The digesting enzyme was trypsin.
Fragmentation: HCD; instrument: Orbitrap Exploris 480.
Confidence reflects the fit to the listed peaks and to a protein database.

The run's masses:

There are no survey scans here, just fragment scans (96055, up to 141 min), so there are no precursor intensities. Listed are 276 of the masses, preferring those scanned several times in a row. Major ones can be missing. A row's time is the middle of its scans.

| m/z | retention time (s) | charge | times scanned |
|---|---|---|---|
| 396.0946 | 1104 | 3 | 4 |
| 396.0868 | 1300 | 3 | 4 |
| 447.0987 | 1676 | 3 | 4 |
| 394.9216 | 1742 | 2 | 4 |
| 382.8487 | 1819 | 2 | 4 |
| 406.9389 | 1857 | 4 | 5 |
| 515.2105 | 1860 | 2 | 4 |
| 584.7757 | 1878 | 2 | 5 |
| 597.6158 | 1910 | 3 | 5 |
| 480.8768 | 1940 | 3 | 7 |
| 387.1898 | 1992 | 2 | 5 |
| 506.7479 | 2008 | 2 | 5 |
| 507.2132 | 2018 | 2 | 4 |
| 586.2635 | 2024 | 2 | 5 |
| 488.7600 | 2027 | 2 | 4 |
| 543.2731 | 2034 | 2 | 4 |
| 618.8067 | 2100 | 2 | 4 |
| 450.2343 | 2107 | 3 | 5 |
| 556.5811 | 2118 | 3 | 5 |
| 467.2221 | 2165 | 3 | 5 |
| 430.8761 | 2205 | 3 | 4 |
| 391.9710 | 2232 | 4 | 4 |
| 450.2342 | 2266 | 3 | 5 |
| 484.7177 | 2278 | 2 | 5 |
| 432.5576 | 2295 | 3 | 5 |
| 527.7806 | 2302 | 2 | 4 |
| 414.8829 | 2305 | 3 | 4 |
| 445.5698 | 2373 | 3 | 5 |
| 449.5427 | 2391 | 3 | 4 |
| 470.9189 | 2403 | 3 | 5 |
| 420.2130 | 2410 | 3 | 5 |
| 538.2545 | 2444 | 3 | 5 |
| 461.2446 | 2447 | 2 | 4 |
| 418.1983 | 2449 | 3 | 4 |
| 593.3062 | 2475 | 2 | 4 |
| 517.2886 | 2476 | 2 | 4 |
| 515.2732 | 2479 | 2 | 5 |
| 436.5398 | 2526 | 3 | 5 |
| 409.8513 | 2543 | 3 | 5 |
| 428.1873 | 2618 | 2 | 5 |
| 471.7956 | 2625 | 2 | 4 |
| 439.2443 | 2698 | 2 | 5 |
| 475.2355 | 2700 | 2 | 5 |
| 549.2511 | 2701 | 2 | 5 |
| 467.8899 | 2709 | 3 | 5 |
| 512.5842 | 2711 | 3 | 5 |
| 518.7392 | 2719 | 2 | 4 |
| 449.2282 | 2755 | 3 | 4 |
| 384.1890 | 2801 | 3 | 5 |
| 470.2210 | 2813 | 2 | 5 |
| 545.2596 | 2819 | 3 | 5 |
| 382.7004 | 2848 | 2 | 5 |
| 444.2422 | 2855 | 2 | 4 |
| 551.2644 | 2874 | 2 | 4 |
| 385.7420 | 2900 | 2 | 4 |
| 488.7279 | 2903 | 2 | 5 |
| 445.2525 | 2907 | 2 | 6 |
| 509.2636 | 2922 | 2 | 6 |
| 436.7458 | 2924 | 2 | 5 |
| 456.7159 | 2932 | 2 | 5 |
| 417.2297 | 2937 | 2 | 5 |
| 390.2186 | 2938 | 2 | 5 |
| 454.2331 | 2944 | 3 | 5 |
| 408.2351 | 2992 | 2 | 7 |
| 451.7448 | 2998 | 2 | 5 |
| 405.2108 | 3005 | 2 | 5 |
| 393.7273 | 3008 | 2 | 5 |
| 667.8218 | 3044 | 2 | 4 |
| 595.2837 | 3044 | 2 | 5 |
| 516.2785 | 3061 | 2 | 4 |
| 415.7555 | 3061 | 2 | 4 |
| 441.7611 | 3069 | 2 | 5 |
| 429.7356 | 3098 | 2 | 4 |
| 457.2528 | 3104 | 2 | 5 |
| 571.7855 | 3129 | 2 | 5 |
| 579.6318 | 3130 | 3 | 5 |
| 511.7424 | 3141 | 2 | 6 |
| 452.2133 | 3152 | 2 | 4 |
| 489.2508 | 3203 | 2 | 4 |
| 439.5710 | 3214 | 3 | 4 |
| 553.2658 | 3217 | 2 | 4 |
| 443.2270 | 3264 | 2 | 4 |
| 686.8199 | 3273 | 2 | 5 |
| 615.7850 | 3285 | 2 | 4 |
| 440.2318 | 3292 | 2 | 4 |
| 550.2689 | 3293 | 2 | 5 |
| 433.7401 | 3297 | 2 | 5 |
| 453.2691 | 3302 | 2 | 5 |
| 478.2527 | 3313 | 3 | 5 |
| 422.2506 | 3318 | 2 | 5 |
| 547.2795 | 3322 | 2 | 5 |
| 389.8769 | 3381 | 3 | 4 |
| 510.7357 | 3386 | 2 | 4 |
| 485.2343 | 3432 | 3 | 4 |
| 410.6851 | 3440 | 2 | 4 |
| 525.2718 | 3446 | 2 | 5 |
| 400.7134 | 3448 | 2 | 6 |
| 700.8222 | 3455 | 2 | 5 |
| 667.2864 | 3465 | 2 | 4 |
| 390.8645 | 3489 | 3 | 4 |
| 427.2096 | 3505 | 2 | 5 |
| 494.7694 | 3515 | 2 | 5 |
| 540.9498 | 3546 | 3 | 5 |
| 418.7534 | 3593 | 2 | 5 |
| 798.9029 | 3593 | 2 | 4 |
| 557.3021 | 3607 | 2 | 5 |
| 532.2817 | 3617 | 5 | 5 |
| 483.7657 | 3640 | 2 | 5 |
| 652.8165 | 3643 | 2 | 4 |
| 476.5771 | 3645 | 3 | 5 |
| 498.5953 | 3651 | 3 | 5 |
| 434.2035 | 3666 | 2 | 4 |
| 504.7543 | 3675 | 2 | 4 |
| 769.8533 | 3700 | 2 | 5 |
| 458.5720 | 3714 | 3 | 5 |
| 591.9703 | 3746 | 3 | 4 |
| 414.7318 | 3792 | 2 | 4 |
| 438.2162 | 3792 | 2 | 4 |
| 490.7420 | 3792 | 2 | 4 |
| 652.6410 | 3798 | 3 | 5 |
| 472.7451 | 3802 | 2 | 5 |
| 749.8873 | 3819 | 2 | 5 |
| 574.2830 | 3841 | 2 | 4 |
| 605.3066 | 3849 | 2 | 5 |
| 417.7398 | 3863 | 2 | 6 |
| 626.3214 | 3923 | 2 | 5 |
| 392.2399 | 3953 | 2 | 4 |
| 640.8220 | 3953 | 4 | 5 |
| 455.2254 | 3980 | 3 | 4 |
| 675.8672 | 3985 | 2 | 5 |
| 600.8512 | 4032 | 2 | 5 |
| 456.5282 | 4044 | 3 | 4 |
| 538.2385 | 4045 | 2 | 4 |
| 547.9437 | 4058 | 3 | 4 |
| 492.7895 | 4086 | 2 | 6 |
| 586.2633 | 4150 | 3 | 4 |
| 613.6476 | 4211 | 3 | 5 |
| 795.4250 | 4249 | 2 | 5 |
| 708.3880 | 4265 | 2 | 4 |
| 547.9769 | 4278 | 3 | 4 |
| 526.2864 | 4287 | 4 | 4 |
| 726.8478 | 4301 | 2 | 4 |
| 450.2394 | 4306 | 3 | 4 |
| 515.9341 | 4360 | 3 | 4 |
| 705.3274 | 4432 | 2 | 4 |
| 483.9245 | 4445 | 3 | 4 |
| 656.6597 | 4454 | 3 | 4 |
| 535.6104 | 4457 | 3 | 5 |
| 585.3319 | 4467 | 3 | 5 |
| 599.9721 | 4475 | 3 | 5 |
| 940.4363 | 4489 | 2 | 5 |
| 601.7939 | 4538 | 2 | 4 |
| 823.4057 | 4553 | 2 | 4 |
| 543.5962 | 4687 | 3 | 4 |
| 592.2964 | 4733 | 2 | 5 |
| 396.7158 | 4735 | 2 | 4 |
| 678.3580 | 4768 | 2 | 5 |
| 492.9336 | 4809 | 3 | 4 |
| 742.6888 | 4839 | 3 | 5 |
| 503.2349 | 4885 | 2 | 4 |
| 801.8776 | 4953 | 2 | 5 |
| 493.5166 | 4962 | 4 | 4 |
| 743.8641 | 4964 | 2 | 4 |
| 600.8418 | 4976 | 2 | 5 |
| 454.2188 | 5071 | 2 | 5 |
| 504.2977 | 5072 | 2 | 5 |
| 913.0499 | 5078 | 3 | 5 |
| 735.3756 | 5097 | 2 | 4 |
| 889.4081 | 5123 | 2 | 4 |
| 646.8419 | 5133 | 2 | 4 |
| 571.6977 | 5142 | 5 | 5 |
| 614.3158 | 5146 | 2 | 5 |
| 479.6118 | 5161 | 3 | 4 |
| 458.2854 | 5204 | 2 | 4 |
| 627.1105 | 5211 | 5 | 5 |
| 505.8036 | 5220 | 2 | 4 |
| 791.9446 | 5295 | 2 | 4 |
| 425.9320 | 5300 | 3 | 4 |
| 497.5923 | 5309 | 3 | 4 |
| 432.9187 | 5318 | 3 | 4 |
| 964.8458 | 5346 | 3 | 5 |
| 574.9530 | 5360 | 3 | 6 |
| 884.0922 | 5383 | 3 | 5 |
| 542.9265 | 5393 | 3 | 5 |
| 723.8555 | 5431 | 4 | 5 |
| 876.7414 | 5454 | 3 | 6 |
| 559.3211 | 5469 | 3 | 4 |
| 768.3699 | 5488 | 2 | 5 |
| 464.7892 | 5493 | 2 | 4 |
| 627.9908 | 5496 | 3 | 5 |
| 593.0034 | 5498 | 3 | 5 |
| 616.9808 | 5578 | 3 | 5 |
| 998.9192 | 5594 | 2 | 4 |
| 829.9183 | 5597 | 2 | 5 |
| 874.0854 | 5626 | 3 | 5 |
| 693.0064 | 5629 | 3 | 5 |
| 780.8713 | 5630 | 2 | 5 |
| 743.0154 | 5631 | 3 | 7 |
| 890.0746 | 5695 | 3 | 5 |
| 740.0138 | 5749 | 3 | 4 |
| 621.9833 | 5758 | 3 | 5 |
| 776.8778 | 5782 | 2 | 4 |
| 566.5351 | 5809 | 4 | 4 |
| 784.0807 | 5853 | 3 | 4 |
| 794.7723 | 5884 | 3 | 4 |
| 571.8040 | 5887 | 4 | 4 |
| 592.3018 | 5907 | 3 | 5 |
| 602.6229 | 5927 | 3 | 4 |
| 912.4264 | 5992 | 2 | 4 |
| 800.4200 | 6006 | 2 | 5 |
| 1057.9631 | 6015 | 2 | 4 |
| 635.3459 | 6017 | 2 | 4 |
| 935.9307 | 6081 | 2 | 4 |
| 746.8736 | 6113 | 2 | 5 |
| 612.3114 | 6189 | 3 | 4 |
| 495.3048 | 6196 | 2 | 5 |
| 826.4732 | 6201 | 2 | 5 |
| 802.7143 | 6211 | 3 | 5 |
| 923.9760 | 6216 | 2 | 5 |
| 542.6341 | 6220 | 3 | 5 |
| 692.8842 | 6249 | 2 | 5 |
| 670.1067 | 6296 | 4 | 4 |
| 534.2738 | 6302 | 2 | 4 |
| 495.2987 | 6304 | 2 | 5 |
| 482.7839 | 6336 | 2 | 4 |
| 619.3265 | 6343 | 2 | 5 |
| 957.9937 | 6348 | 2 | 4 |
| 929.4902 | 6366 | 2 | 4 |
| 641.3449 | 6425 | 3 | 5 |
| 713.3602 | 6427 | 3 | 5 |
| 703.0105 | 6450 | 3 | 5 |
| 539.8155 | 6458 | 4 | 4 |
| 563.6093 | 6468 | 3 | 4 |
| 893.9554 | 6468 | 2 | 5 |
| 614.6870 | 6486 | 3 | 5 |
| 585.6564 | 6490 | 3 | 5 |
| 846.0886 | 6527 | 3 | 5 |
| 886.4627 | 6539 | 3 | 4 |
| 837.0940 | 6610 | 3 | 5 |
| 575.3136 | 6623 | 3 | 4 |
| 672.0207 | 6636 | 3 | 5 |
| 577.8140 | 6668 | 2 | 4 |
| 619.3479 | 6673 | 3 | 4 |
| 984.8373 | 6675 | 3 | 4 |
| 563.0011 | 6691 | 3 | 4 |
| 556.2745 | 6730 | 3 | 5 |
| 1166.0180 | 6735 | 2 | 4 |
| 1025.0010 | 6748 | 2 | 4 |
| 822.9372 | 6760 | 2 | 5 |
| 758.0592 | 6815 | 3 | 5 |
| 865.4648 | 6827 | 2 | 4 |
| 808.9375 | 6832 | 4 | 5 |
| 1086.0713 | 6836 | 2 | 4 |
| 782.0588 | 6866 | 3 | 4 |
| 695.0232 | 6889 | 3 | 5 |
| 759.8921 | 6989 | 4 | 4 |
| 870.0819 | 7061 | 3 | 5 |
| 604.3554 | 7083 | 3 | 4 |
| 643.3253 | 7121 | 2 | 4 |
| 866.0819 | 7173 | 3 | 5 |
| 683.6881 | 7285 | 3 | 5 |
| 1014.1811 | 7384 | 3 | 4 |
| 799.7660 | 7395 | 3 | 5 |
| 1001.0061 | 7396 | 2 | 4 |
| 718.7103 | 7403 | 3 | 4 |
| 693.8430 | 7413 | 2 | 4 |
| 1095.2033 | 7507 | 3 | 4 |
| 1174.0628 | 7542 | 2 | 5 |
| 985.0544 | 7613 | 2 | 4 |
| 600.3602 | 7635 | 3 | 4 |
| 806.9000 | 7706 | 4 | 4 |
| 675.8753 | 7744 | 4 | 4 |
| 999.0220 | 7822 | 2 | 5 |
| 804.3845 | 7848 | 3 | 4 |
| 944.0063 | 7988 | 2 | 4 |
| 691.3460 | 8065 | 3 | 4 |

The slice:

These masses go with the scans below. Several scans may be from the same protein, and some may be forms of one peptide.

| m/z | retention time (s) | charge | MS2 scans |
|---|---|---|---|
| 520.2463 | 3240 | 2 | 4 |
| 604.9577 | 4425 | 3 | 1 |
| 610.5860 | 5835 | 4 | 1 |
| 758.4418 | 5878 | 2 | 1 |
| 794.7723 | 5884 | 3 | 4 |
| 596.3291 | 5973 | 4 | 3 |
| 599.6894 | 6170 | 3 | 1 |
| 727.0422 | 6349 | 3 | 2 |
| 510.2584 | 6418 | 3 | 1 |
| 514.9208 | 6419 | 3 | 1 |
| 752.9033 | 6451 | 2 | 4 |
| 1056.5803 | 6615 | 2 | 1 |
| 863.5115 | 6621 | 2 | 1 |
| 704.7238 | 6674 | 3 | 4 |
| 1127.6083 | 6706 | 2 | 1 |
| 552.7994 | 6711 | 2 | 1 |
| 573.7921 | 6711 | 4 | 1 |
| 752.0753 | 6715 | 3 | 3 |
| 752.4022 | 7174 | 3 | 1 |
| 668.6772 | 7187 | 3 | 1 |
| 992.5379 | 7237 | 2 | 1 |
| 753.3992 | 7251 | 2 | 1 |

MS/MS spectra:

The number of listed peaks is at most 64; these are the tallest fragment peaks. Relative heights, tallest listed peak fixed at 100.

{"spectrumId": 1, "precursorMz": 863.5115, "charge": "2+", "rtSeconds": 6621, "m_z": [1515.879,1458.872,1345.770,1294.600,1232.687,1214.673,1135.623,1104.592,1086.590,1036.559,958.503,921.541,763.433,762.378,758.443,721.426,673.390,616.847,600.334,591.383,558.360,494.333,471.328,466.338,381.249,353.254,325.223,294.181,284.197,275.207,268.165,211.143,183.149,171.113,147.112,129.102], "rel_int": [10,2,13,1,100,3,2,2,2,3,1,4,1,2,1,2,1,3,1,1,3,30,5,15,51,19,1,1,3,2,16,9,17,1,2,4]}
Fragment matches:
y1-H2O: 129.10
y1: 147.11
int(IG): 171.11
a2: 183.15
b2: 211.14
b3: 268.17
y2: 275.21
int(IGL): 284.20
int(PVK): 325.22
a4: 353.25
b4: 381.25
a5: 466.34
y4: 471.33
b5: 494.33
y5: 558.36
b6: 591.38
y11 2+: 616.85
y12 2+: 673.39
y6: 721.43
y14 2+: 758.44
y8: 921.54
y9: 1036.56
y10: 1135.62
y11-H2O: 1214.67
y11: 1232.69
y12: 1345.77
y14: 1515.88
Matches:
- PIGLIPVDSLYSPVKK	almost certain

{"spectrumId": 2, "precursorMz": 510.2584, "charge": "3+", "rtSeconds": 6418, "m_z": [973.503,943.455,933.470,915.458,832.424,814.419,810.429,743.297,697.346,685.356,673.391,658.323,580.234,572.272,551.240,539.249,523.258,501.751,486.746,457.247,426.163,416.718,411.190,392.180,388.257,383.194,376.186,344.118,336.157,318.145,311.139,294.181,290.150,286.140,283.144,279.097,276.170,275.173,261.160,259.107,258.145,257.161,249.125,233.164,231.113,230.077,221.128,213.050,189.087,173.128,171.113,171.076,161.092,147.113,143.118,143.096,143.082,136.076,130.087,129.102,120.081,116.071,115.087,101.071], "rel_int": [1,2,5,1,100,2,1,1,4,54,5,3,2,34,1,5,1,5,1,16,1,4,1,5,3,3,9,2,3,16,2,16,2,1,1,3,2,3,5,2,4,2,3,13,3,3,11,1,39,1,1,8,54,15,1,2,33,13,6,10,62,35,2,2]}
Fragment matches:
Imm-Q: 101.07
y1-H2O: 129.10
y1-NH3: 130.09
Imm-Y: 136.08
y1: 147.11
b2-NH3: 213.05
b2: 230.08
y2-H2O: 257.16
y2-NH3: 258.15
y2: 275.17
b3: 344.12
y3: 388.26
b5-NH3: 539.25
y6: 697.35
y7: 810.43
b7-H2O: 814.42
b7: 832.42
y8: 973.50
Matches:
- NDNIVYIGDLIQK with an aluminium ion in place of three protons (+23.958 Da); the site is not settled	highly likely

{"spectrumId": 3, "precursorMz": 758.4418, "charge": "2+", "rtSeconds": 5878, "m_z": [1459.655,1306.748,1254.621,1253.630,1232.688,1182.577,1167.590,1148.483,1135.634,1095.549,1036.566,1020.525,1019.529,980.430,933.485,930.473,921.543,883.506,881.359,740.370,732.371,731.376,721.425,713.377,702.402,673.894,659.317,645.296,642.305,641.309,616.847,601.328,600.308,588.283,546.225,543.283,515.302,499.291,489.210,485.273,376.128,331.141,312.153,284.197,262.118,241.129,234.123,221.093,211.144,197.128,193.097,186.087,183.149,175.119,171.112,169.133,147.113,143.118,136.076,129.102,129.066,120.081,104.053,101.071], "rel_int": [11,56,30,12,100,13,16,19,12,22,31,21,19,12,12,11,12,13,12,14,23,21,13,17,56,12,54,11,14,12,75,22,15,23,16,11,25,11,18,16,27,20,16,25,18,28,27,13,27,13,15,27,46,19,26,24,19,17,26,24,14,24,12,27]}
Compared with scan 1, this peptide measures about 210.14 Da lighter. Shared peaks include that scan's y1, y6, y8, y9, y10, y11 and y11 2+. Moved by the same mass: scan 1's b4 to 171.11 (b2 here), b5 to 284.20 (b3 here).
Fragment matches:
y1-H2O: 129.10
Imm-Y: 136.08
a2: 143.12
y1: 147.11
b2: 171.11
b3: 284.20
int(PVD): 312.15
y11 2+: 616.85
y6: 721.43
y8: 921.54
y9: 1036.57
y10: 1135.63
y11: 1232.69
Matches:
- GLIPVDSLYSPVKK	almost certain

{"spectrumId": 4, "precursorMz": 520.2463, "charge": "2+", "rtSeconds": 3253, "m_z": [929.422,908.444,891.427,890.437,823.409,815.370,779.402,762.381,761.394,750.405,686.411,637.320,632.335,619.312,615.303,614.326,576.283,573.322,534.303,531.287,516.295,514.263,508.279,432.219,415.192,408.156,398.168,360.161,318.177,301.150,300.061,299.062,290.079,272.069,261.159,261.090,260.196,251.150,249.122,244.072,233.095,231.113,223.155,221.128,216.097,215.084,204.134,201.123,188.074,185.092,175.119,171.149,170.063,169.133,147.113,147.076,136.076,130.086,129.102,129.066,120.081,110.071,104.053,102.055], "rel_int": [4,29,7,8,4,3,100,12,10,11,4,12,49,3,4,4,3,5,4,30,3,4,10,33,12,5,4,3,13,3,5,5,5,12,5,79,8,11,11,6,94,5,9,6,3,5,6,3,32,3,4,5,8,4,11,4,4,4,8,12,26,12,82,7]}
Fragment matches:
Imm-E: 102.06
Imm-M: 104.05
Imm-F: 120.08
y1-H2O: 129.10
y1-NH3: 130.09
y1: 147.11
int(TV): 201.12
y2: 204.13
int(FT-CO): 221.13
int(FT-H2O): 231.11
a2: 233.10
int(FT): 249.12
b2: 261.09
y3-NH3: 301.15
y3: 318.18
b3: 408.16
y4-NH3: 415.19
y4: 432.22
y5-NH3: 514.26
y5: 531.29
y6-H2O: 614.33
y6-NH3: 615.30
y6: 632.34
y7-H2O: 761.39
y7-NH3: 762.38
y7: 779.40
y8-H2O: 890.44
y8: 908.44
Matches:
- MEFTVNNGK	almost certain

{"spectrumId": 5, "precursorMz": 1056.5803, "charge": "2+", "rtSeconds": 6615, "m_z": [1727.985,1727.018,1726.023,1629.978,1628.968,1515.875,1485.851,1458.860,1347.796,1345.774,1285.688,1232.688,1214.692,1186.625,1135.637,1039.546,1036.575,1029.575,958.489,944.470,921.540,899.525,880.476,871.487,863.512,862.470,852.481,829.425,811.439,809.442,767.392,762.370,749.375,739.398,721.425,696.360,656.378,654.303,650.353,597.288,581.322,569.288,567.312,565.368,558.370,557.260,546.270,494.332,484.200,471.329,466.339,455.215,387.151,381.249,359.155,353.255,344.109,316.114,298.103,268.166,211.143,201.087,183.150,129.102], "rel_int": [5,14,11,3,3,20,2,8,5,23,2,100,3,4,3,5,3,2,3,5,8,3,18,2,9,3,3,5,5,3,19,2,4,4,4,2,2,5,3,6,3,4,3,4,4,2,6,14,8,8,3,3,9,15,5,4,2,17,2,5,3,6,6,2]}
Relative to scan 1, the neutral mass is about 386.14 Da heavier. Recurring here: that scan's y4, y6, y8, y9, y10, y11, y12 and y14. Moved by the same mass: scan 1's b2 to 597.29 (b6 here), b3 to 654.30 (b7 here), b4 to 767.39 (b8 here), b5 to 880.48 (b9 here).
Fragment matches:
y1-H2O: 129.10
int(PI-CO): 183.15
b2: 201.09
int(PI): 211.14
int(PIG): 268.17
b3-H2O: 298.10
b3: 316.11
a4: 359.16
int(PIGL): 381.25
b4: 387.15
y4: 471.33
b5: 484.20
int(PIGLI): 494.33
b6: 597.29
b7: 654.30
y6: 721.43
a8: 739.40
b8: 767.39
a9: 852.48
b9-H2O: 862.47
y16 2+: 863.51
b9: 880.48
y8: 921.54
y9: 1036.58
y10: 1135.64
y11: 1232.69
y12: 1345.77
y13: 1458.86
y14: 1515.88
y15: 1628.97
y15 iso1: 1629.98
y16: 1726.02
y16 iso1: 1727.02
Matches:
- AEDAPIGLIPVDSLYSPVKK	almost certain

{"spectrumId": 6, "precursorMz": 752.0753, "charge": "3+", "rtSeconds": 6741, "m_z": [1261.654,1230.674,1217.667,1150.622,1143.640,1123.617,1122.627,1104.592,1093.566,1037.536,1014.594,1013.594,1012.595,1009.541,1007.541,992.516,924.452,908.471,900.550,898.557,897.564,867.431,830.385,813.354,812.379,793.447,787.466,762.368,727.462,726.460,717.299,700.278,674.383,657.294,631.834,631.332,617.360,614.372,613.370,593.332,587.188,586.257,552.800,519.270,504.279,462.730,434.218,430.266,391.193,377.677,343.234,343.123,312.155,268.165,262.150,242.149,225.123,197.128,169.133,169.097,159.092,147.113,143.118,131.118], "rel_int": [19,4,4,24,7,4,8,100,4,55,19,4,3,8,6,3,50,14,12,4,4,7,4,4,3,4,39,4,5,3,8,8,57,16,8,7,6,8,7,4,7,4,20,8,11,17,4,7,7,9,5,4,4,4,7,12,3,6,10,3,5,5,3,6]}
Fragment matches:
y1: 147.11
int(AP): 169.10
int(PV-CO): 169.13
int(PV): 197.13
int(PIG): 268.17
int(PVD): 312.16
y3: 343.23
b7 2+: 377.68
y4: 430.27
b8 2+: 434.22
b9 2+: 462.73
y9 2+: 504.28
b10 2+: 519.27
y10 2+: 552.80
b5: 586.26
y5: 593.33
b6: 657.29
y7: 793.45
b8: 867.43
y8: 908.47
b9: 924.45
y9: 1007.54
a10: 1009.54
b10: 1037.54
y10: 1104.59
a11: 1122.63
b11: 1150.62
y11: 1217.67
Matches:
- NRAEDAPIGLIPVDSLYSPVK	almost certain

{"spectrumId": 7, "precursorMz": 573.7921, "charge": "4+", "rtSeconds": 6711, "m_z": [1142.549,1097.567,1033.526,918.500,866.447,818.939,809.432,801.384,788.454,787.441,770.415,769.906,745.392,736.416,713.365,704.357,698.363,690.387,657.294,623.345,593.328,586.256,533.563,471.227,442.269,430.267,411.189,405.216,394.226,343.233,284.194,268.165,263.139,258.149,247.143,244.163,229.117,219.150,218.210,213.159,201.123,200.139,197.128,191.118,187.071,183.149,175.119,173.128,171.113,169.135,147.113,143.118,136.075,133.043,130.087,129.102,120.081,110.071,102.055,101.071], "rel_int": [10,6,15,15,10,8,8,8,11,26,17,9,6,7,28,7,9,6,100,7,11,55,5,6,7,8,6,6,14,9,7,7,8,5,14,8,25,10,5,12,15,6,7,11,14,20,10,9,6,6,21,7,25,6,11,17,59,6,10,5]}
Against scan 6, the neutral mass is about 37.94 Da heavier. Shared peaks include scan 6's b5, b6, y1, y3, y4 and y5. Shifted by that mass: scan 6's y10 to 1142.55.
Fragment matches:
Imm-E: 102.06
y1-H2O: 129.10
y1-NH3: 130.09
Imm-Y: 136.08
y1: 147.11
int(PIG): 268.17
int(IGL): 284.19
y3: 343.23
y4: 430.27
b4: 471.23
b5: 586.26
y5: 593.33
b6: 657.29
y13-H2O 2+: 704.36
y13 2+: 713.37
y14 2+: 769.91
y15-H2O 2+: 809.43
y10: 1142.55
Matches:
- NRAEDAPIGLIPVDSLYSPVK plus a calcium ion in place of two protons (+37.947 Da), site not determined	highly likely

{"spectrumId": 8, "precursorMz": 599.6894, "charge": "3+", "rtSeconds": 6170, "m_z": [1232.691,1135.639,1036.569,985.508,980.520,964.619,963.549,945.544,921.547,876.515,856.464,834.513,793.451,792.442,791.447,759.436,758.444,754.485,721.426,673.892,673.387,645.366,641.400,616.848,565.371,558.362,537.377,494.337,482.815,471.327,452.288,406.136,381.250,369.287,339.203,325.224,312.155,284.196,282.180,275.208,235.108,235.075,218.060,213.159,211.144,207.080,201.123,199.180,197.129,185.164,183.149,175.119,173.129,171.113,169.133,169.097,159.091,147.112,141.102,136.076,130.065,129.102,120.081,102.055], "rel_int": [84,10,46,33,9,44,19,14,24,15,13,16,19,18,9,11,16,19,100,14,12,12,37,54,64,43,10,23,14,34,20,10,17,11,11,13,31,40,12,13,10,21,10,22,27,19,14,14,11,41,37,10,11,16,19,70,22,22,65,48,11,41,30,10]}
Against scan 1, this peptide measures about 71.04 Da heavier. Shared peaks include that scan's y6, y8, y9, y10, y11, y11 2+, y12 2+ and y14 2+. Moved by the same mass: that scan's b2 to 282.18 (b3 here), b3 to 339.20 (b4 here), b4 to 452.29 (b5 here), b5 to 565.37 (b6 here).
Fragment matches:
y1-H2O: 129.10
Imm-Y: 136.08
a2: 141.10
y1: 147.11
b2: 169.10
int(PV-CO): 169.13
int(IG): 171.11
int(SL-CO): 173.13
int(PI-CO): 183.15
int(PV): 197.13
int(SL): 201.12
int(PI): 211.14
y2: 275.21
b3: 282.18
int(IGL): 284.20
int(PVD): 312.16
int(PVK): 325.22
b4: 339.20
int(PIGL): 381.25
b5: 452.29
y4: 471.33
int(PIGLI): 494.34
a6: 537.38
y5: 558.36
b6: 565.37
y11 2+: 616.85
y12 2+: 673.39
y12 2+ iso1: 673.89
y6: 721.43
y14 2+: 758.44
y7: 834.51
b9: 876.52
y8: 921.55
b10-H2O: 945.54
b10: 963.55
y9: 1036.57
y10: 1135.64
y11: 1232.69
Matches:
- APIGLIPVDSLYSPVKK	almost certain

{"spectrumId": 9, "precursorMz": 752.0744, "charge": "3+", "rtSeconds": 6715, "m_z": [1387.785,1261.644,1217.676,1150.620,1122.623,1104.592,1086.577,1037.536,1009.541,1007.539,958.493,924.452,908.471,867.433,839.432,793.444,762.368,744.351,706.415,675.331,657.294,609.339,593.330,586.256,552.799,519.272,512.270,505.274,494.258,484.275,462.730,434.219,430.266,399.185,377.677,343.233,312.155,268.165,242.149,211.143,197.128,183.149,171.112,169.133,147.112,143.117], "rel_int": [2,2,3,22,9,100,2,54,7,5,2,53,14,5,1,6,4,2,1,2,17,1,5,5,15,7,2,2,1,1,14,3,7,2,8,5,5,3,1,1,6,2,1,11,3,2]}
The same precursor as scan 6 and at about the same time. The peaks in common include scan 6's y4, y5, y7, y8, y9, y10, y10 2+ and y11.
Fragment matches:
int(IG-CO): 143.12
y1: 147.11
int(PV-CO): 169.13
int(IG): 171.11
int(PI-CO): 183.15
int(PV): 197.13
int(PI): 211.14
int(PIG): 268.17
int(PVD): 312.16
y3: 343.23
b7 2+: 377.68
int(PVDS): 399.19
y4: 430.27
b8 2+: 434.22
b9 2+: 462.73
int(PVDSL): 512.27
b10 2+: 519.27
y10 2+: 552.80
b5: 586.26
y5: 593.33
y11 2+: 609.34
b6: 657.29
int(PVDSLY): 675.33
y6: 706.42
y7: 793.44
a8: 839.43
b8: 867.43
y8: 908.47
b9: 924.45
y9: 1007.54
a10: 1009.54
b10: 1037.54
y10-H2O: 1086.58
y10: 1104.59
a11: 1122.62
b11: 1150.62
y11: 1217.68
y13: 1387.79
Matches:
- NRAEDAPIGLIPVDSLYSPVK	almost certain

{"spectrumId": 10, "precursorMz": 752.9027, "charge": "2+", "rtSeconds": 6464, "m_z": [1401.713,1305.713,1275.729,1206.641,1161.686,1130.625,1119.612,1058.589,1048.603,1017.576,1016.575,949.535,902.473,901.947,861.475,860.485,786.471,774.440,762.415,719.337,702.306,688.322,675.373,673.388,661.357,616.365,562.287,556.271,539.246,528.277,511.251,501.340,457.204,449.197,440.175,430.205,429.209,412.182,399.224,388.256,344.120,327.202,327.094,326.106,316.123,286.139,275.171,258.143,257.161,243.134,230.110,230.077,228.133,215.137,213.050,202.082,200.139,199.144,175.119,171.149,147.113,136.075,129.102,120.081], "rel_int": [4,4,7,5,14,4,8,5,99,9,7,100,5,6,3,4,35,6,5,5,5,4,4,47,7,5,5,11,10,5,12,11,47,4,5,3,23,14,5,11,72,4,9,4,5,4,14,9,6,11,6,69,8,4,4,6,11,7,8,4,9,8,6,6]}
Compared with scan 2, this peptide measures about 23.96 Da lighter. Shared peaks include scan 2's b2, b3, y1, y2 and y3. Shifted by that mass: scan 2's y6 to 673.39, y7 to 786.47, y8 to 949.54.
Fragment matches:
y1-H2O: 129.10
Imm-Y: 136.08
y1: 147.11
int(NI-CO): 200.14
a2: 202.08
b2-NH3: 213.05
int(NI): 228.13
b2: 230.08
y2-H2O: 257.16
y2-NH3: 258.14
y2: 275.17
int(IGD): 286.14
a3: 316.12
b3-H2O: 326.11
b3-NH3: 327.09
int(NIV): 327.20
b3: 344.12
y3: 388.26
int(IGDL): 399.22
a4: 429.21
b4-NH3: 440.18
b4: 457.20
y4: 501.34
a5: 528.28
b5-NH3: 539.25
b5: 556.27
y5: 616.37
y6: 673.39
b6-NH3: 702.31
b6: 719.34
y7: 786.47
y8: 949.54
y9: 1048.60
y10: 1161.69
y11: 1275.73
Matches:
- NDNIVYIGDLIQK	almost certain

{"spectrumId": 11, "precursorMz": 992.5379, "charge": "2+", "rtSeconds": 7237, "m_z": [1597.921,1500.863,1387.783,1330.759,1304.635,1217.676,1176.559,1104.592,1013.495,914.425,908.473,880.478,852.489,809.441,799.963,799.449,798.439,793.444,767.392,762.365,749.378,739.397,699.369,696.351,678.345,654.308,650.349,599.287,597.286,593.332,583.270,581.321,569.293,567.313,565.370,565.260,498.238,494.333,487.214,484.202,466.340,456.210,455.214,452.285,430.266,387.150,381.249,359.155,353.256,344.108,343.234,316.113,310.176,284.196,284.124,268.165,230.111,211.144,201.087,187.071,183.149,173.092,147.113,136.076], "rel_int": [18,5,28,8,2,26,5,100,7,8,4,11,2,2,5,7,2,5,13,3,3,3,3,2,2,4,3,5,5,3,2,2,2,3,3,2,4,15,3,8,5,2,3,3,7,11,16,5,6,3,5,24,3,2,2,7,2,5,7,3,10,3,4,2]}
Relative to scan 5, the neutral mass is about 128.08 Da lighter. Recurring here: that scan's b2, b3, b4, b5, b6, b7, b8 and b9. Shifted by that mass: scan 5's y6 to 593.33 (y5 here), y8 to 793.44 (y7 here), y9 to 908.47 (y8 here), y11 to 1104.59 (y10 here), y12 to 1217.68 (y11 here).
Fragment matches:
Imm-Y: 136.08
y1: 147.11
a2: 173.09
int(PI-CO): 183.15
int(DA): 187.07
b2: 201.09
int(PI): 211.14
int(PIG): 268.17
int(DAP): 284.12
int(IGL): 284.20
b3: 316.11
y3: 343.23
a4: 359.16
int(PIGL): 381.25
b4: 387.15
y4: 430.27
a5: 456.21
b5: 484.20
int(PIGLI): 494.33
a6: 569.29
y5: 593.33
b6: 597.29
b7: 654.31
a8: 739.40
b8-H2O: 749.38
b8: 767.39
y7: 793.44
b9: 880.48
y8: 908.47
y10: 1104.59
y11: 1217.68
y12: 1330.76
y13: 1387.78
y14: 1500.86
y15: 1597.92
Matches:
- AEDAPIGLIPVDSLYSPVK	almost certain

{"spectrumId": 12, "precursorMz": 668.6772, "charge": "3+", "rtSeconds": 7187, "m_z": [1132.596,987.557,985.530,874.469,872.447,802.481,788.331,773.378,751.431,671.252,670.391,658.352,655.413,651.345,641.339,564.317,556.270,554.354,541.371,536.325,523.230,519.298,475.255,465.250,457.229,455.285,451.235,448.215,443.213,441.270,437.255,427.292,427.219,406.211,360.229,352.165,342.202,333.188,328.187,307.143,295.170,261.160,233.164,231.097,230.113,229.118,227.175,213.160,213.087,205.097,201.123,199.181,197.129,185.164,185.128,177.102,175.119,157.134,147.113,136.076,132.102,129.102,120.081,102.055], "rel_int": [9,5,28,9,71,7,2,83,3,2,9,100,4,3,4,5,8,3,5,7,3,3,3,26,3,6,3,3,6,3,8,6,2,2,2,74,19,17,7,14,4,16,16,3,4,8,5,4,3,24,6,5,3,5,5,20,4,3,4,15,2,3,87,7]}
Fragment matches:
a1: 102.06
Imm-F: 120.08
y1-H2O: 129.10
y1: 147.11
b2-H2O: 213.09
b2: 231.10
y4-NH3: 427.29
y5: 541.37
y6: 655.41
b6-H2O: 671.25
b7: 788.33
y7: 802.48
Matches:
- ETEEEAVTELAFNPALLK	highly likely
Probable second peptide in the scan: GFFLVDPLDGTR (2+, m/z 668.85): y1 175.12, b2 205.10, y3 333.19, b3 352.17, y4 448.22, b4 465.25, b5 564.32, y6 658.35, y7 773.38, y8 872.45, y9 985.53, y10 1132.60

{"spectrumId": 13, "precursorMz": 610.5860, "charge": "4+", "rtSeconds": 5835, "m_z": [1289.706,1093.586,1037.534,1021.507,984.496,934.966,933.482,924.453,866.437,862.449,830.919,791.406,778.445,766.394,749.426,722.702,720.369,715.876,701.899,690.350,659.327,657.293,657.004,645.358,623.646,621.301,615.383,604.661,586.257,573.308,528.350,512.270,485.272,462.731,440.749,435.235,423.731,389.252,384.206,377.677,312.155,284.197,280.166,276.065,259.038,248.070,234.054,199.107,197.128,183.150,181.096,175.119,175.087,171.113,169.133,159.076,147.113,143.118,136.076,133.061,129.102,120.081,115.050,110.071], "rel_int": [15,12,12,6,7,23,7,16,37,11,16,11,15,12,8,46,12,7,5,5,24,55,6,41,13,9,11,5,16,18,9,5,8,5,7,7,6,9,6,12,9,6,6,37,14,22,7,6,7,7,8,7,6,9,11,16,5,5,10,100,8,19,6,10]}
Relative to scan 6, the neutral mass is about 185.11 Da heavier. The peaks in common include that scan's b5, b6, b7 2+, b9, b9 2+, b10 and y1. Moved by the same mass: that scan's y3 to 528.35 (y4 here), y4 to 615.38 (y5 here), y5 to 778.45 (y6 here), y8 to 1093.59 (y9 here), y10 to 1289.71 (y11 here).
Fragment matches:
y1-H2O: 129.10
Imm-Y: 136.08
y1: 147.11
int(IGL): 284.20
int(PVD): 312.16
b7 2+: 377.68
b9 2+: 462.73
int(PVDSL): 512.27
y4: 528.35
b5: 586.26
y5: 615.38
y11 2+: 645.36
b6: 657.29
y12 2+: 701.90
b15-NH3 2+: 766.39
y6: 778.45
b9: 924.45
b10: 1037.53
y9: 1093.59
y11: 1289.71
Matches:
- NRAEDAPIGLIPVDSLYSPVK[+57.0215]K	more likely than not

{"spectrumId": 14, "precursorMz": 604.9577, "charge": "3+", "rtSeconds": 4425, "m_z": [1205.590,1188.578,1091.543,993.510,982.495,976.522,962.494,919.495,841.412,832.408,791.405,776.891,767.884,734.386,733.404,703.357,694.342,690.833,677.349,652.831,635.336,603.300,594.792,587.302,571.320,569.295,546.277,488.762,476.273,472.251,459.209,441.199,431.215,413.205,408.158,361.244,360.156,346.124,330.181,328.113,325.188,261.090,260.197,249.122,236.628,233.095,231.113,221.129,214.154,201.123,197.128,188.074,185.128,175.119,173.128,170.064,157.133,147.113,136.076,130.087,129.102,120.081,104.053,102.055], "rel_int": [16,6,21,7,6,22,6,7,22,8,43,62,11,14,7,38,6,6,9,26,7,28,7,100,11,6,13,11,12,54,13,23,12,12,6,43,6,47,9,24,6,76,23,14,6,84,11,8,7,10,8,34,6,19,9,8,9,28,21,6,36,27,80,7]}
Against scan 4, this peptide measures about 773.37 Da heavier. Recurring here: that scan's b2 and b3. Moved by the same mass: that scan's y3 to 1091.54 (y10 here), y4 to 1205.59 (y11 here).
Fragment matches:
Imm-E: 102.06
Imm-M: 104.05
Imm-F: 120.08
Imm-Y: 136.08
int(TV-CO): 173.13
y1: 175.12
int(VP): 197.13
int(TV): 201.12
int(FT-CO): 221.13
int(FT-H2O): 231.11
a2: 233.10
y4 2+: 236.63
int(FT): 249.12
b2: 261.09
b3: 408.16
y4: 472.25
y9 2+: 488.76
y10 2+: 546.28
y5: 571.32
y11-NH3 2+: 594.79
y11 2+: 603.30
y12 2+: 652.83
y13 2+: 703.36
y6: 734.39
y14-H2O 2+: 767.88
y14 2+: 776.89
y7: 791.41
y15-H2O 2+: 832.41
y15 2+: 841.41
y8: 919.50
y9: 976.52
y10: 1091.54
y11: 1205.59
Matches:
- MEFTVNN[+0.9840]GKGYVPAER	almost certain

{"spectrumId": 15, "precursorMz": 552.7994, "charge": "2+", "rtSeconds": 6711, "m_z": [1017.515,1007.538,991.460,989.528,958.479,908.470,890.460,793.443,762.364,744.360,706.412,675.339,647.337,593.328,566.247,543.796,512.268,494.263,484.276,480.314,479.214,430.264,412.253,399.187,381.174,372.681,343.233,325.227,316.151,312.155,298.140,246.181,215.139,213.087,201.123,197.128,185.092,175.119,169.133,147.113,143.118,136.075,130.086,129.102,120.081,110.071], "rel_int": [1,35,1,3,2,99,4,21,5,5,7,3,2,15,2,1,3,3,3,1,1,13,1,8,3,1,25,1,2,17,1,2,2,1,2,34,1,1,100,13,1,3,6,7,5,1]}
Compared with scan 11, the neutral mass is about 879.48 Da lighter. Recurring here: that scan's y1, y3, y4, y5, y7 and y8.
Fragment matches:
y1-H2O: 129.10
y1-NH3: 130.09
Imm-Y: 136.08
y1: 147.11
a2: 169.13
int(SP): 185.09
b2: 197.13
int(SL): 201.12
y2: 246.18
int(DSL-H2O): 298.14
b3: 312.16
int(DSL): 316.15
y3: 343.23
b4-H2O: 381.17
b4: 399.19
y4-H2O: 412.25
y4: 430.26
int(DSLY): 479.21
a5: 484.28
b5-H2O: 494.26
b5: 512.27
parent-H2O 2+: 543.80
y5: 593.33
a6: 647.34
b6: 675.34
y6: 706.41
b7-H2O: 744.36
b7: 762.36
y7: 793.44
y8-H2O: 890.46
y8: 908.47
b9: 958.48
y9-H2O: 989.53
y9: 1007.54
Matches:
- PVDSLYSPVK	almost certain

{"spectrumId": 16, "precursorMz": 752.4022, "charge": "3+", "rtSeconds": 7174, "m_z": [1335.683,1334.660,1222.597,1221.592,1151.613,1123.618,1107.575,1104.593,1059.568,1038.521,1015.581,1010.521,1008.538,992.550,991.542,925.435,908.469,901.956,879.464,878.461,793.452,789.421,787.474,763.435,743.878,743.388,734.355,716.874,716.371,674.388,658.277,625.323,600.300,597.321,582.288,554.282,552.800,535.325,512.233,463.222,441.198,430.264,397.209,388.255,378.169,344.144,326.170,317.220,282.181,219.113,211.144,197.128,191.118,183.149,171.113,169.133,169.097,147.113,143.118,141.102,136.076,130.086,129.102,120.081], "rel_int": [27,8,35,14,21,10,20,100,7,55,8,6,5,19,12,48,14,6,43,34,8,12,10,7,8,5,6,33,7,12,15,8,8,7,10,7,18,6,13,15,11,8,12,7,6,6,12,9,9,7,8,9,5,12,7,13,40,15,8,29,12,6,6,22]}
Against scan 6, the neutral mass is about 0.98 Da heavier. Shared peaks include that scan's y1, y4, y7, y8, y10 and y10 2+. Shifted by that mass, divided by the ion's charge: scan 6's b6 to 658.28, b7 2+ to 378.17, b9 to 925.44, b9 2+ to 463.22, b10 to 1038.52.
Fragment matches:
y1-H2O: 129.10
y1-NH3: 130.09
Imm-Y: 136.08
y1: 147.11
int(API): 282.18
b7 2+: 378.17
int(DAPI): 397.21
y4: 430.26
b9 2+: 463.22
y10 2+: 552.80
b6: 658.28
y7: 793.45
y8: 908.47
b9: 925.44
a10: 1010.52
b10: 1038.52
y10: 1104.59
b11: 1151.61
Matches:
- N[+0.9840]RAEDAPIGLIPVDSLYSPVK	highly likely

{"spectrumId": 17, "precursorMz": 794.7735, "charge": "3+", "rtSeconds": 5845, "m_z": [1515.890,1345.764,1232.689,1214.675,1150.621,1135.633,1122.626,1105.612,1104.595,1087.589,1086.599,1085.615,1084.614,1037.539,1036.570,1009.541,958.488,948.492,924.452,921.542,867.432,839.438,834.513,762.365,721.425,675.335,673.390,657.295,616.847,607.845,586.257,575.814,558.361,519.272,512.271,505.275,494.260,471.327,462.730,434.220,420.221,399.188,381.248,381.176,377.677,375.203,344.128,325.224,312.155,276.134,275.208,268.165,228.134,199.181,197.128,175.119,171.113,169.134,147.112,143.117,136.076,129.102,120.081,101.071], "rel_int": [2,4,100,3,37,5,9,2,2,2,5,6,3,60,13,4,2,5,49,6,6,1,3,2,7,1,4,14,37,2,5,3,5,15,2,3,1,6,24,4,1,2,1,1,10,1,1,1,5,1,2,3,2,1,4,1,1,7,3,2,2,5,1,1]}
Relative to scan 6, the neutral mass is about 128.09 Da heavier. Recurring here: scan 6's b8, b8 2+, b9, b9 2+, b10, b10 2+, b11 and y1. Moved by the same mass: scan 6's y3 to 471.33 (y4 here), y4 to 558.36 (y5 here), y5 to 721.43 (y6 here), y7 to 921.54 (y8 here), y8 to 1036.57 (y9 here).
Fragment matches:
y1-H2O: 129.10
Imm-Y: 136.08
int(IG-CO): 143.12
y1: 147.11
int(PV-CO): 169.13
int(IG): 171.11
int(PV): 197.13
int(PIG): 268.17
y2: 275.21
int(PVD): 312.16
int(PVK): 325.22
b7 2+: 377.68
int(PIGL): 381.25
int(PVDS): 399.19
b8 2+: 434.22
b9 2+: 462.73
y4: 471.33
int(PVDSL): 512.27
b10 2+: 519.27
y5: 558.36
b11 2+: 575.81
b5: 586.26
y11-H2O 2+: 607.85
y11 2+: 616.85
b6: 657.30
y12 2+: 673.39
int(PVDSLY): 675.34
y6: 721.43
y7: 834.51
a8: 839.44
b8: 867.43
y8: 921.54
b9: 924.45
a10: 1009.54
y9: 1036.57
b10: 1037.54
a11: 1122.63
y10: 1135.63
b11: 1150.62
y11-H2O: 1214.68
y11: 1232.69
y12: 1345.76
y14: 1515.89
Matches:
- NRAEDAPIGLIPVDSLYSPVKK	almost certain

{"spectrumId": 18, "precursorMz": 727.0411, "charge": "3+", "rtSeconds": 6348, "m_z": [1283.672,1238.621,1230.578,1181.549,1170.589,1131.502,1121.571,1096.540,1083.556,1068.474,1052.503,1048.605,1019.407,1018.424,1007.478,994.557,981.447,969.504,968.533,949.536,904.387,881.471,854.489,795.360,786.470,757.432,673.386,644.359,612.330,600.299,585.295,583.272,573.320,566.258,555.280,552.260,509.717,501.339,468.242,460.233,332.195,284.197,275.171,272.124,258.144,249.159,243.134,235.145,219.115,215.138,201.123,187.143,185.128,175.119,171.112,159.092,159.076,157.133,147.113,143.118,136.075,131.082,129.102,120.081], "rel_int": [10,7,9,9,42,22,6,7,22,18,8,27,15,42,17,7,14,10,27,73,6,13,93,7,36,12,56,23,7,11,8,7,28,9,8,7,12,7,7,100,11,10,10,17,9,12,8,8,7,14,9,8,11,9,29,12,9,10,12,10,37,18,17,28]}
Compared with scan 10, the neutral mass is about 674.31 Da heavier. Recurring here: that scan's y1, y2, y4, y6, y7, y8 and y9. Shifted by that mass: scan 10's b2 to 904.39 (b8 here), b3 to 1018.42 (b9 here), b4 to 1131.50 (b10 here), b5 to 1230.58 (b11 here).
Fragment matches:
y1-H2O: 129.10
a2: 131.08
Imm-Y: 136.08
y1: 147.11
b2: 159.08
y2-NH3: 258.14
y2: 275.17
y4: 501.34
b9 2+: 509.72
b10 2+: 566.26
y6: 673.39
y7: 786.47
b8: 904.39
y8: 949.54
b9: 1018.42
y9: 1048.61
b10: 1131.50
b11: 1230.58
Matches:
- SAN[+0.9840]C[+57.0215]LKNDNIVYIGDLIQK	about even
- SANC[+57.0215]LKN[+0.9840]DNIVYIGDLIQK	about even
- SANC[+57.0215]LKNDN[+0.9840]IVYIGDLIQK	less likely
The doubt is over which residue is modified.

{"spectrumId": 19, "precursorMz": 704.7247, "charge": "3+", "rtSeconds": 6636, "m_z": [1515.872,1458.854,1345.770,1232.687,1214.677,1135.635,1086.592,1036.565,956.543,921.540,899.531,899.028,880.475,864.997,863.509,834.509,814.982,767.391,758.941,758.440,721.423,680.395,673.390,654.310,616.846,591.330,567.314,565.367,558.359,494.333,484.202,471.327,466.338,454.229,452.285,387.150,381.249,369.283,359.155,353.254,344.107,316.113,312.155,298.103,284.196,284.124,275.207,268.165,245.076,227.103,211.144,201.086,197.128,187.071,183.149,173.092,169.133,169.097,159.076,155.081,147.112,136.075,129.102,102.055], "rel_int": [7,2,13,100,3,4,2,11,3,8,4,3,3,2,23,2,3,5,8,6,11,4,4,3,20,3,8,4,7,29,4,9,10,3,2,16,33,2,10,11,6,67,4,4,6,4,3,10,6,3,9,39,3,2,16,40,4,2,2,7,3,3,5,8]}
The same neutral mass as scan 5, in a different charge state and at about the same time. Shared peaks include that scan's y8, y9, y10, y11, y12, y13, y14 and y16 2+.
Fragment matches:
Imm-E: 102.06
y1-H2O: 129.10
Imm-Y: 136.08
y1: 147.11
int(DA-CO): 159.08
int(AP): 169.10
int(PV-CO): 169.13
a2: 173.09
int(PI-CO): 183.15
int(DA): 187.07
int(PV): 197.13
b2: 201.09
int(PI): 211.14
int(ED): 245.08
int(PIG): 268.17
y2: 275.21
int(DAP): 284.12
int(IGL): 284.20
b3-H2O: 298.10
int(PVD): 312.16
b3: 316.11
a4: 359.16
int(PIGL): 381.25
b4: 387.15
y4: 471.33
b5: 484.20
int(PIGLI): 494.33
y5: 558.36
y11 2+: 616.85
b7: 654.31
y12 2+: 673.39
y6: 721.42
y14 2+: 758.44
y14 2+ iso1: 758.94
b8: 767.39
y15 2+: 814.98
y7: 834.51
y16 2+: 863.51
b9: 880.48
y17 2+: 899.03
y17 2+ iso1: 899.53
y8: 921.54
y18 2+: 956.54
y9: 1036.57
y10: 1135.64
y11-H2O: 1214.68
y11: 1232.69
y12: 1345.77
y13: 1458.85
y14: 1515.87
Matches:
- AEDAPIGLIPVDSLYSPVKK	almost certain

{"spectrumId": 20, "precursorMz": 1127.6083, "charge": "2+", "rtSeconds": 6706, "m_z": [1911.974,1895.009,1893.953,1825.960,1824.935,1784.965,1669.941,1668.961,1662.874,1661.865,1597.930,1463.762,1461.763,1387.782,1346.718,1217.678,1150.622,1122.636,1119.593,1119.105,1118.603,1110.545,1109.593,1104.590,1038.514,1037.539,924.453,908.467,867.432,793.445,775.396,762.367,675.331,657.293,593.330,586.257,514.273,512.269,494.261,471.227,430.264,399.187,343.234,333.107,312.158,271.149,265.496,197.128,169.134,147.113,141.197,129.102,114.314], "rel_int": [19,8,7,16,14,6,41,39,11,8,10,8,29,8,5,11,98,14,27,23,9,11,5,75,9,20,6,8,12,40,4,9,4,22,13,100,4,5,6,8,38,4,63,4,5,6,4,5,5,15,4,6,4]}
The same neutral mass as scan 9, in a different charge state and at about the same time. The peaks in common include that scan's y3, y4, y5, y7, y8, y10, y11 and y13.
Fragment matches:
y1-H2O: 129.10
y1: 147.11
int(PV-CO): 169.13
int(PV): 197.13
b2: 271.15
int(PVD): 312.16
y3: 343.23
int(PVDS): 399.19
y4: 430.26
b4: 471.23
int(PVDSL): 512.27
b5: 586.26
y5: 593.33
b6: 657.29
int(PVDSLY): 675.33
y7: 793.45
b8: 867.43
y8: 908.47
b9: 924.45
b10: 1037.54
y10: 1104.59
parent-H2O 2+: 1118.60
parent-NH3 2+: 1119.11
b11: 1150.62
y11: 1217.68
y13: 1387.78
b14: 1461.76
y15: 1597.93
b16: 1661.87
b16 iso1: 1662.87
y16: 1668.96
b17: 1824.94
b18-H2O: 1893.95
y18-H2O: 1895.01
b18: 1911.97
Matches:
- NRAEDAPIGLIPVDSLYSPVK	almost certain

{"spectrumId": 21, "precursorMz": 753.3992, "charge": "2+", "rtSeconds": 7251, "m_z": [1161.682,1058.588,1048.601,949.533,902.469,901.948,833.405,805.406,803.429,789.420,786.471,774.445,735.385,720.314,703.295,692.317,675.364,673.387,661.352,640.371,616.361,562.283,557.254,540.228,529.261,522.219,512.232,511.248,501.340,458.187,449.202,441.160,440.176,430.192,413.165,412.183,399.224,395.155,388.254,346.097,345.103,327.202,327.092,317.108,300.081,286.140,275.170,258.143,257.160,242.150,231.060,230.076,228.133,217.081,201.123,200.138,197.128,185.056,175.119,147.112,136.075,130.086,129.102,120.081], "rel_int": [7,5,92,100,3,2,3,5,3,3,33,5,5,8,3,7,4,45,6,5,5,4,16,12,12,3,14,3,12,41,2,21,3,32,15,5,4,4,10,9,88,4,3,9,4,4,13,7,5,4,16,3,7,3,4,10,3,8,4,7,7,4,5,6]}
Relative to scan 10, the neutral mass is about 0.99 Da heavier. Recurring here: scan 10's y3, y4, y5, y6, y7, y8, y9 and y10. Moved by the same mass: that scan's b3 to 345.10, b4 to 458.19, b5 to 557.25, b6 to 720.31.
Fragment matches:
y1-H2O: 129.10
y1-NH3: 130.09
Imm-Y: 136.08
y1: 147.11
int(NI-CO): 200.14
int(NI): 228.13
int(DN): 230.08
b2: 231.06
int(IQ): 242.15
y2-H2O: 257.16
y2-NH3: 258.14
y2: 275.17
int(IGD): 286.14
a3: 317.11
b3-H2O: 327.09
int(NIV): 327.20
b3: 345.10
y3: 388.25
int(IGDL): 399.22
a4: 430.19
b4-H2O: 440.18
b4-NH3: 441.16
int(YIGD): 449.20
b4: 458.19
y4: 501.34
a5: 529.26
b5-NH3: 540.23
b5: 557.25
y5: 616.36
y6: 673.39
b6-NH3: 703.30
b6: 720.31
y7: 786.47
a7: 805.41
b7: 833.41
y8: 949.53
y9: 1048.60
y10: 1161.68
Matches:
- N[+0.9840]DNIVYIGDLIQK	highly likely
- NDN[+0.9840]IVYIGDLIQK	less likely
The doubt is over which residue is modified.

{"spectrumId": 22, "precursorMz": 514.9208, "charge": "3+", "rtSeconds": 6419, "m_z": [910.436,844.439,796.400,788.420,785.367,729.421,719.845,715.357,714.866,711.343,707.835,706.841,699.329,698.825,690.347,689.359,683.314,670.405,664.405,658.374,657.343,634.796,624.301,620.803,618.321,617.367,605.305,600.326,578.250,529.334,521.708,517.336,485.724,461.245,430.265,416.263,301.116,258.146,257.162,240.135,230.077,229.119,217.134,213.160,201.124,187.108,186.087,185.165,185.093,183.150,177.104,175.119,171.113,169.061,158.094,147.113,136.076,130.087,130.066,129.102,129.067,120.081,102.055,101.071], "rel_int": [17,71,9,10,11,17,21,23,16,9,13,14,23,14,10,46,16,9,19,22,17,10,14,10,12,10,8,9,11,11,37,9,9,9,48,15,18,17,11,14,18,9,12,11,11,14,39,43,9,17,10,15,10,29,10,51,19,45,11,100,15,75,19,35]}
Fragment matches:
Imm-Q: 101.07
y1-H2O: 129.10
y1-NH3: 130.09
Imm-Y: 136.08
y1: 147.11
b2: 230.08
y2-H2O: 257.16
y2-NH3: 258.15
y8-NH3 2+: 485.72
y10 2+: 600.33
y11 2+: 657.34
y6: 711.34
y12 2+: 714.87
Matches:
- NDNIVYIGDLIQK with a calcium ion in place of two protons (+37.947 Da) (unlocalised)	about even

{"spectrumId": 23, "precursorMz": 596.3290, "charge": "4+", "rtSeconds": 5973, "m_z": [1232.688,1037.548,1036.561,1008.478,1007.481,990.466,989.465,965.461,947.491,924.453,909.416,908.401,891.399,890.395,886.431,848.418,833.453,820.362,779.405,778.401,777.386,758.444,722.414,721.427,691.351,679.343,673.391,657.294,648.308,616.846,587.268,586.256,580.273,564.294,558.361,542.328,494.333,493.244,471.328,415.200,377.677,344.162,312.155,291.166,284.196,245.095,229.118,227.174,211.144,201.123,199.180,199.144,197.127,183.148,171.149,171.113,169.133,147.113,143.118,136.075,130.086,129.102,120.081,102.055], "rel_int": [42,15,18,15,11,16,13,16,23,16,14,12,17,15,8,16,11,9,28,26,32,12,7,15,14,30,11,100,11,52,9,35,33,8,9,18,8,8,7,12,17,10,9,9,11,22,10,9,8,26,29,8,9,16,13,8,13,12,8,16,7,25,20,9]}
The same neutral mass as scan 17, in a different charge state, but 2 min later. The peaks in common include scan 17's y1, y4, y5, y6, y9, y11, y11 2+ and y12 2+.
Fragment matches:
Imm-E: 102.06
y1-H2O: 129.10
y1-NH3: 130.09
Imm-Y: 136.08
y1: 147.11
int(IGL): 284.20
int(PVD): 312.16
b7 2+: 377.68
y4: 471.33
int(PIGLI): 494.33
y5: 558.36
b5: 586.26
y11 2+: 616.85
b6: 657.29
y12 2+: 673.39
y6: 721.43
y14 2+: 758.44
b9: 924.45
b18-H2O 2+: 947.49
y9: 1036.56
b10: 1037.55
y11: 1232.69
Matches:
- NRAEDAPIGLIPVDSLYSPVKK	almost certain
Probable second peptide in the scan: EVDAGHEVAVVVSAMSGK (3+, m/z 595.63): b2 229.12, y3 291.17, y5 493.24, y6 580.27, y7 679.34, b10 1007.48

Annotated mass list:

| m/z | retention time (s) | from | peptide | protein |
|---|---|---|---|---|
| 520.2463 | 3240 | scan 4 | MEFTVNNGK | rpoA |
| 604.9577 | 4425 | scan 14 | MEFTVNN[+0.9840]GKGYVPAER | rpoA |
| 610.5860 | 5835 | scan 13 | NRAEDAPIGLIPVDSLYSPVK[+57.0215]K (uncertain) | rpoA, if the peptide is right |
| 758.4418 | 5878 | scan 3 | GLIPVDSLYSPVKK | rpoA |
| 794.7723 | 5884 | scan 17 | NRAEDAPIGLIPVDSLYSPVKK | rpoA |
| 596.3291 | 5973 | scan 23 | NRAEDAPIGLIPVDSLYSPVKK | rpoA |
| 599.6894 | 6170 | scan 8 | APIGLIPVDSLYSPVKK | rpoA |
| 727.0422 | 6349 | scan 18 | SAN[+0.9840]C[+57.0215]LKNDNIVYIGDLIQK (site uncertain) | rpoA |
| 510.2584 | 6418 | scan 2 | NDNIVYIGDLIQK + an aluminium ion in place of three protons (+23.958 Da) (site open) | rpoA |
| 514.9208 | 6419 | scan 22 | NDNIVYIGDLIQK plus a calcium ion in place of two protons (+37.947 Da), site not determined (only a guess) | rpoA, if the peptide is right |
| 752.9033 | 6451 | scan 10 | NDNIVYIGDLIQK | rpoA |
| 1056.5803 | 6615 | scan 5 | AEDAPIGLIPVDSLYSPVKK | rpoA |
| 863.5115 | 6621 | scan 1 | PIGLIPVDSLYSPVKK | rpoA |
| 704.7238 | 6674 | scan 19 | AEDAPIGLIPVDSLYSPVKK | rpoA |
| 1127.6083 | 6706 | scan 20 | NRAEDAPIGLIPVDSLYSPVK | rpoA |
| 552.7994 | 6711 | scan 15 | PVDSLYSPVK | rpoA |
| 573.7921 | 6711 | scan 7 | NRAEDAPIGLIPVDSLYSPVK and a calcium ion in place of two protons (+37.947 Da), position not fixed by the fragments | rpoA |
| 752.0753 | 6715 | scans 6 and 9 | NRAEDAPIGLIPVDSLYSPVK | rpoA |
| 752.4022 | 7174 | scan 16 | N[+0.9840]RAEDAPIGLIPVDSLYSPVK | rpoA |
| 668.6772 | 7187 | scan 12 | ETEEEAVTELAFNPALLK | rpoA |
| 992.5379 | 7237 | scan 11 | AEDAPIGLIPVDSLYSPVK | rpoA |
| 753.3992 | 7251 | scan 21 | N[+0.9840]DNIVYIGDLIQK (site uncertain) | rpoA |

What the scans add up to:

- Scans 1, 2, 3, 4, 5, 6, 7, 8, 9, 10, 11, 12, 14, 15, 16, 17, 18, 19, 20, 21 and 23: 13 peptides of DNA-directed RNA polymerase subunit alpha (rpoA, Q1MIB7, Rhizobium johnstonii). These scans cover residues 142-179, 237-254 and 265-283 of its 336 residues. Scans 13 and 22 may belong here too.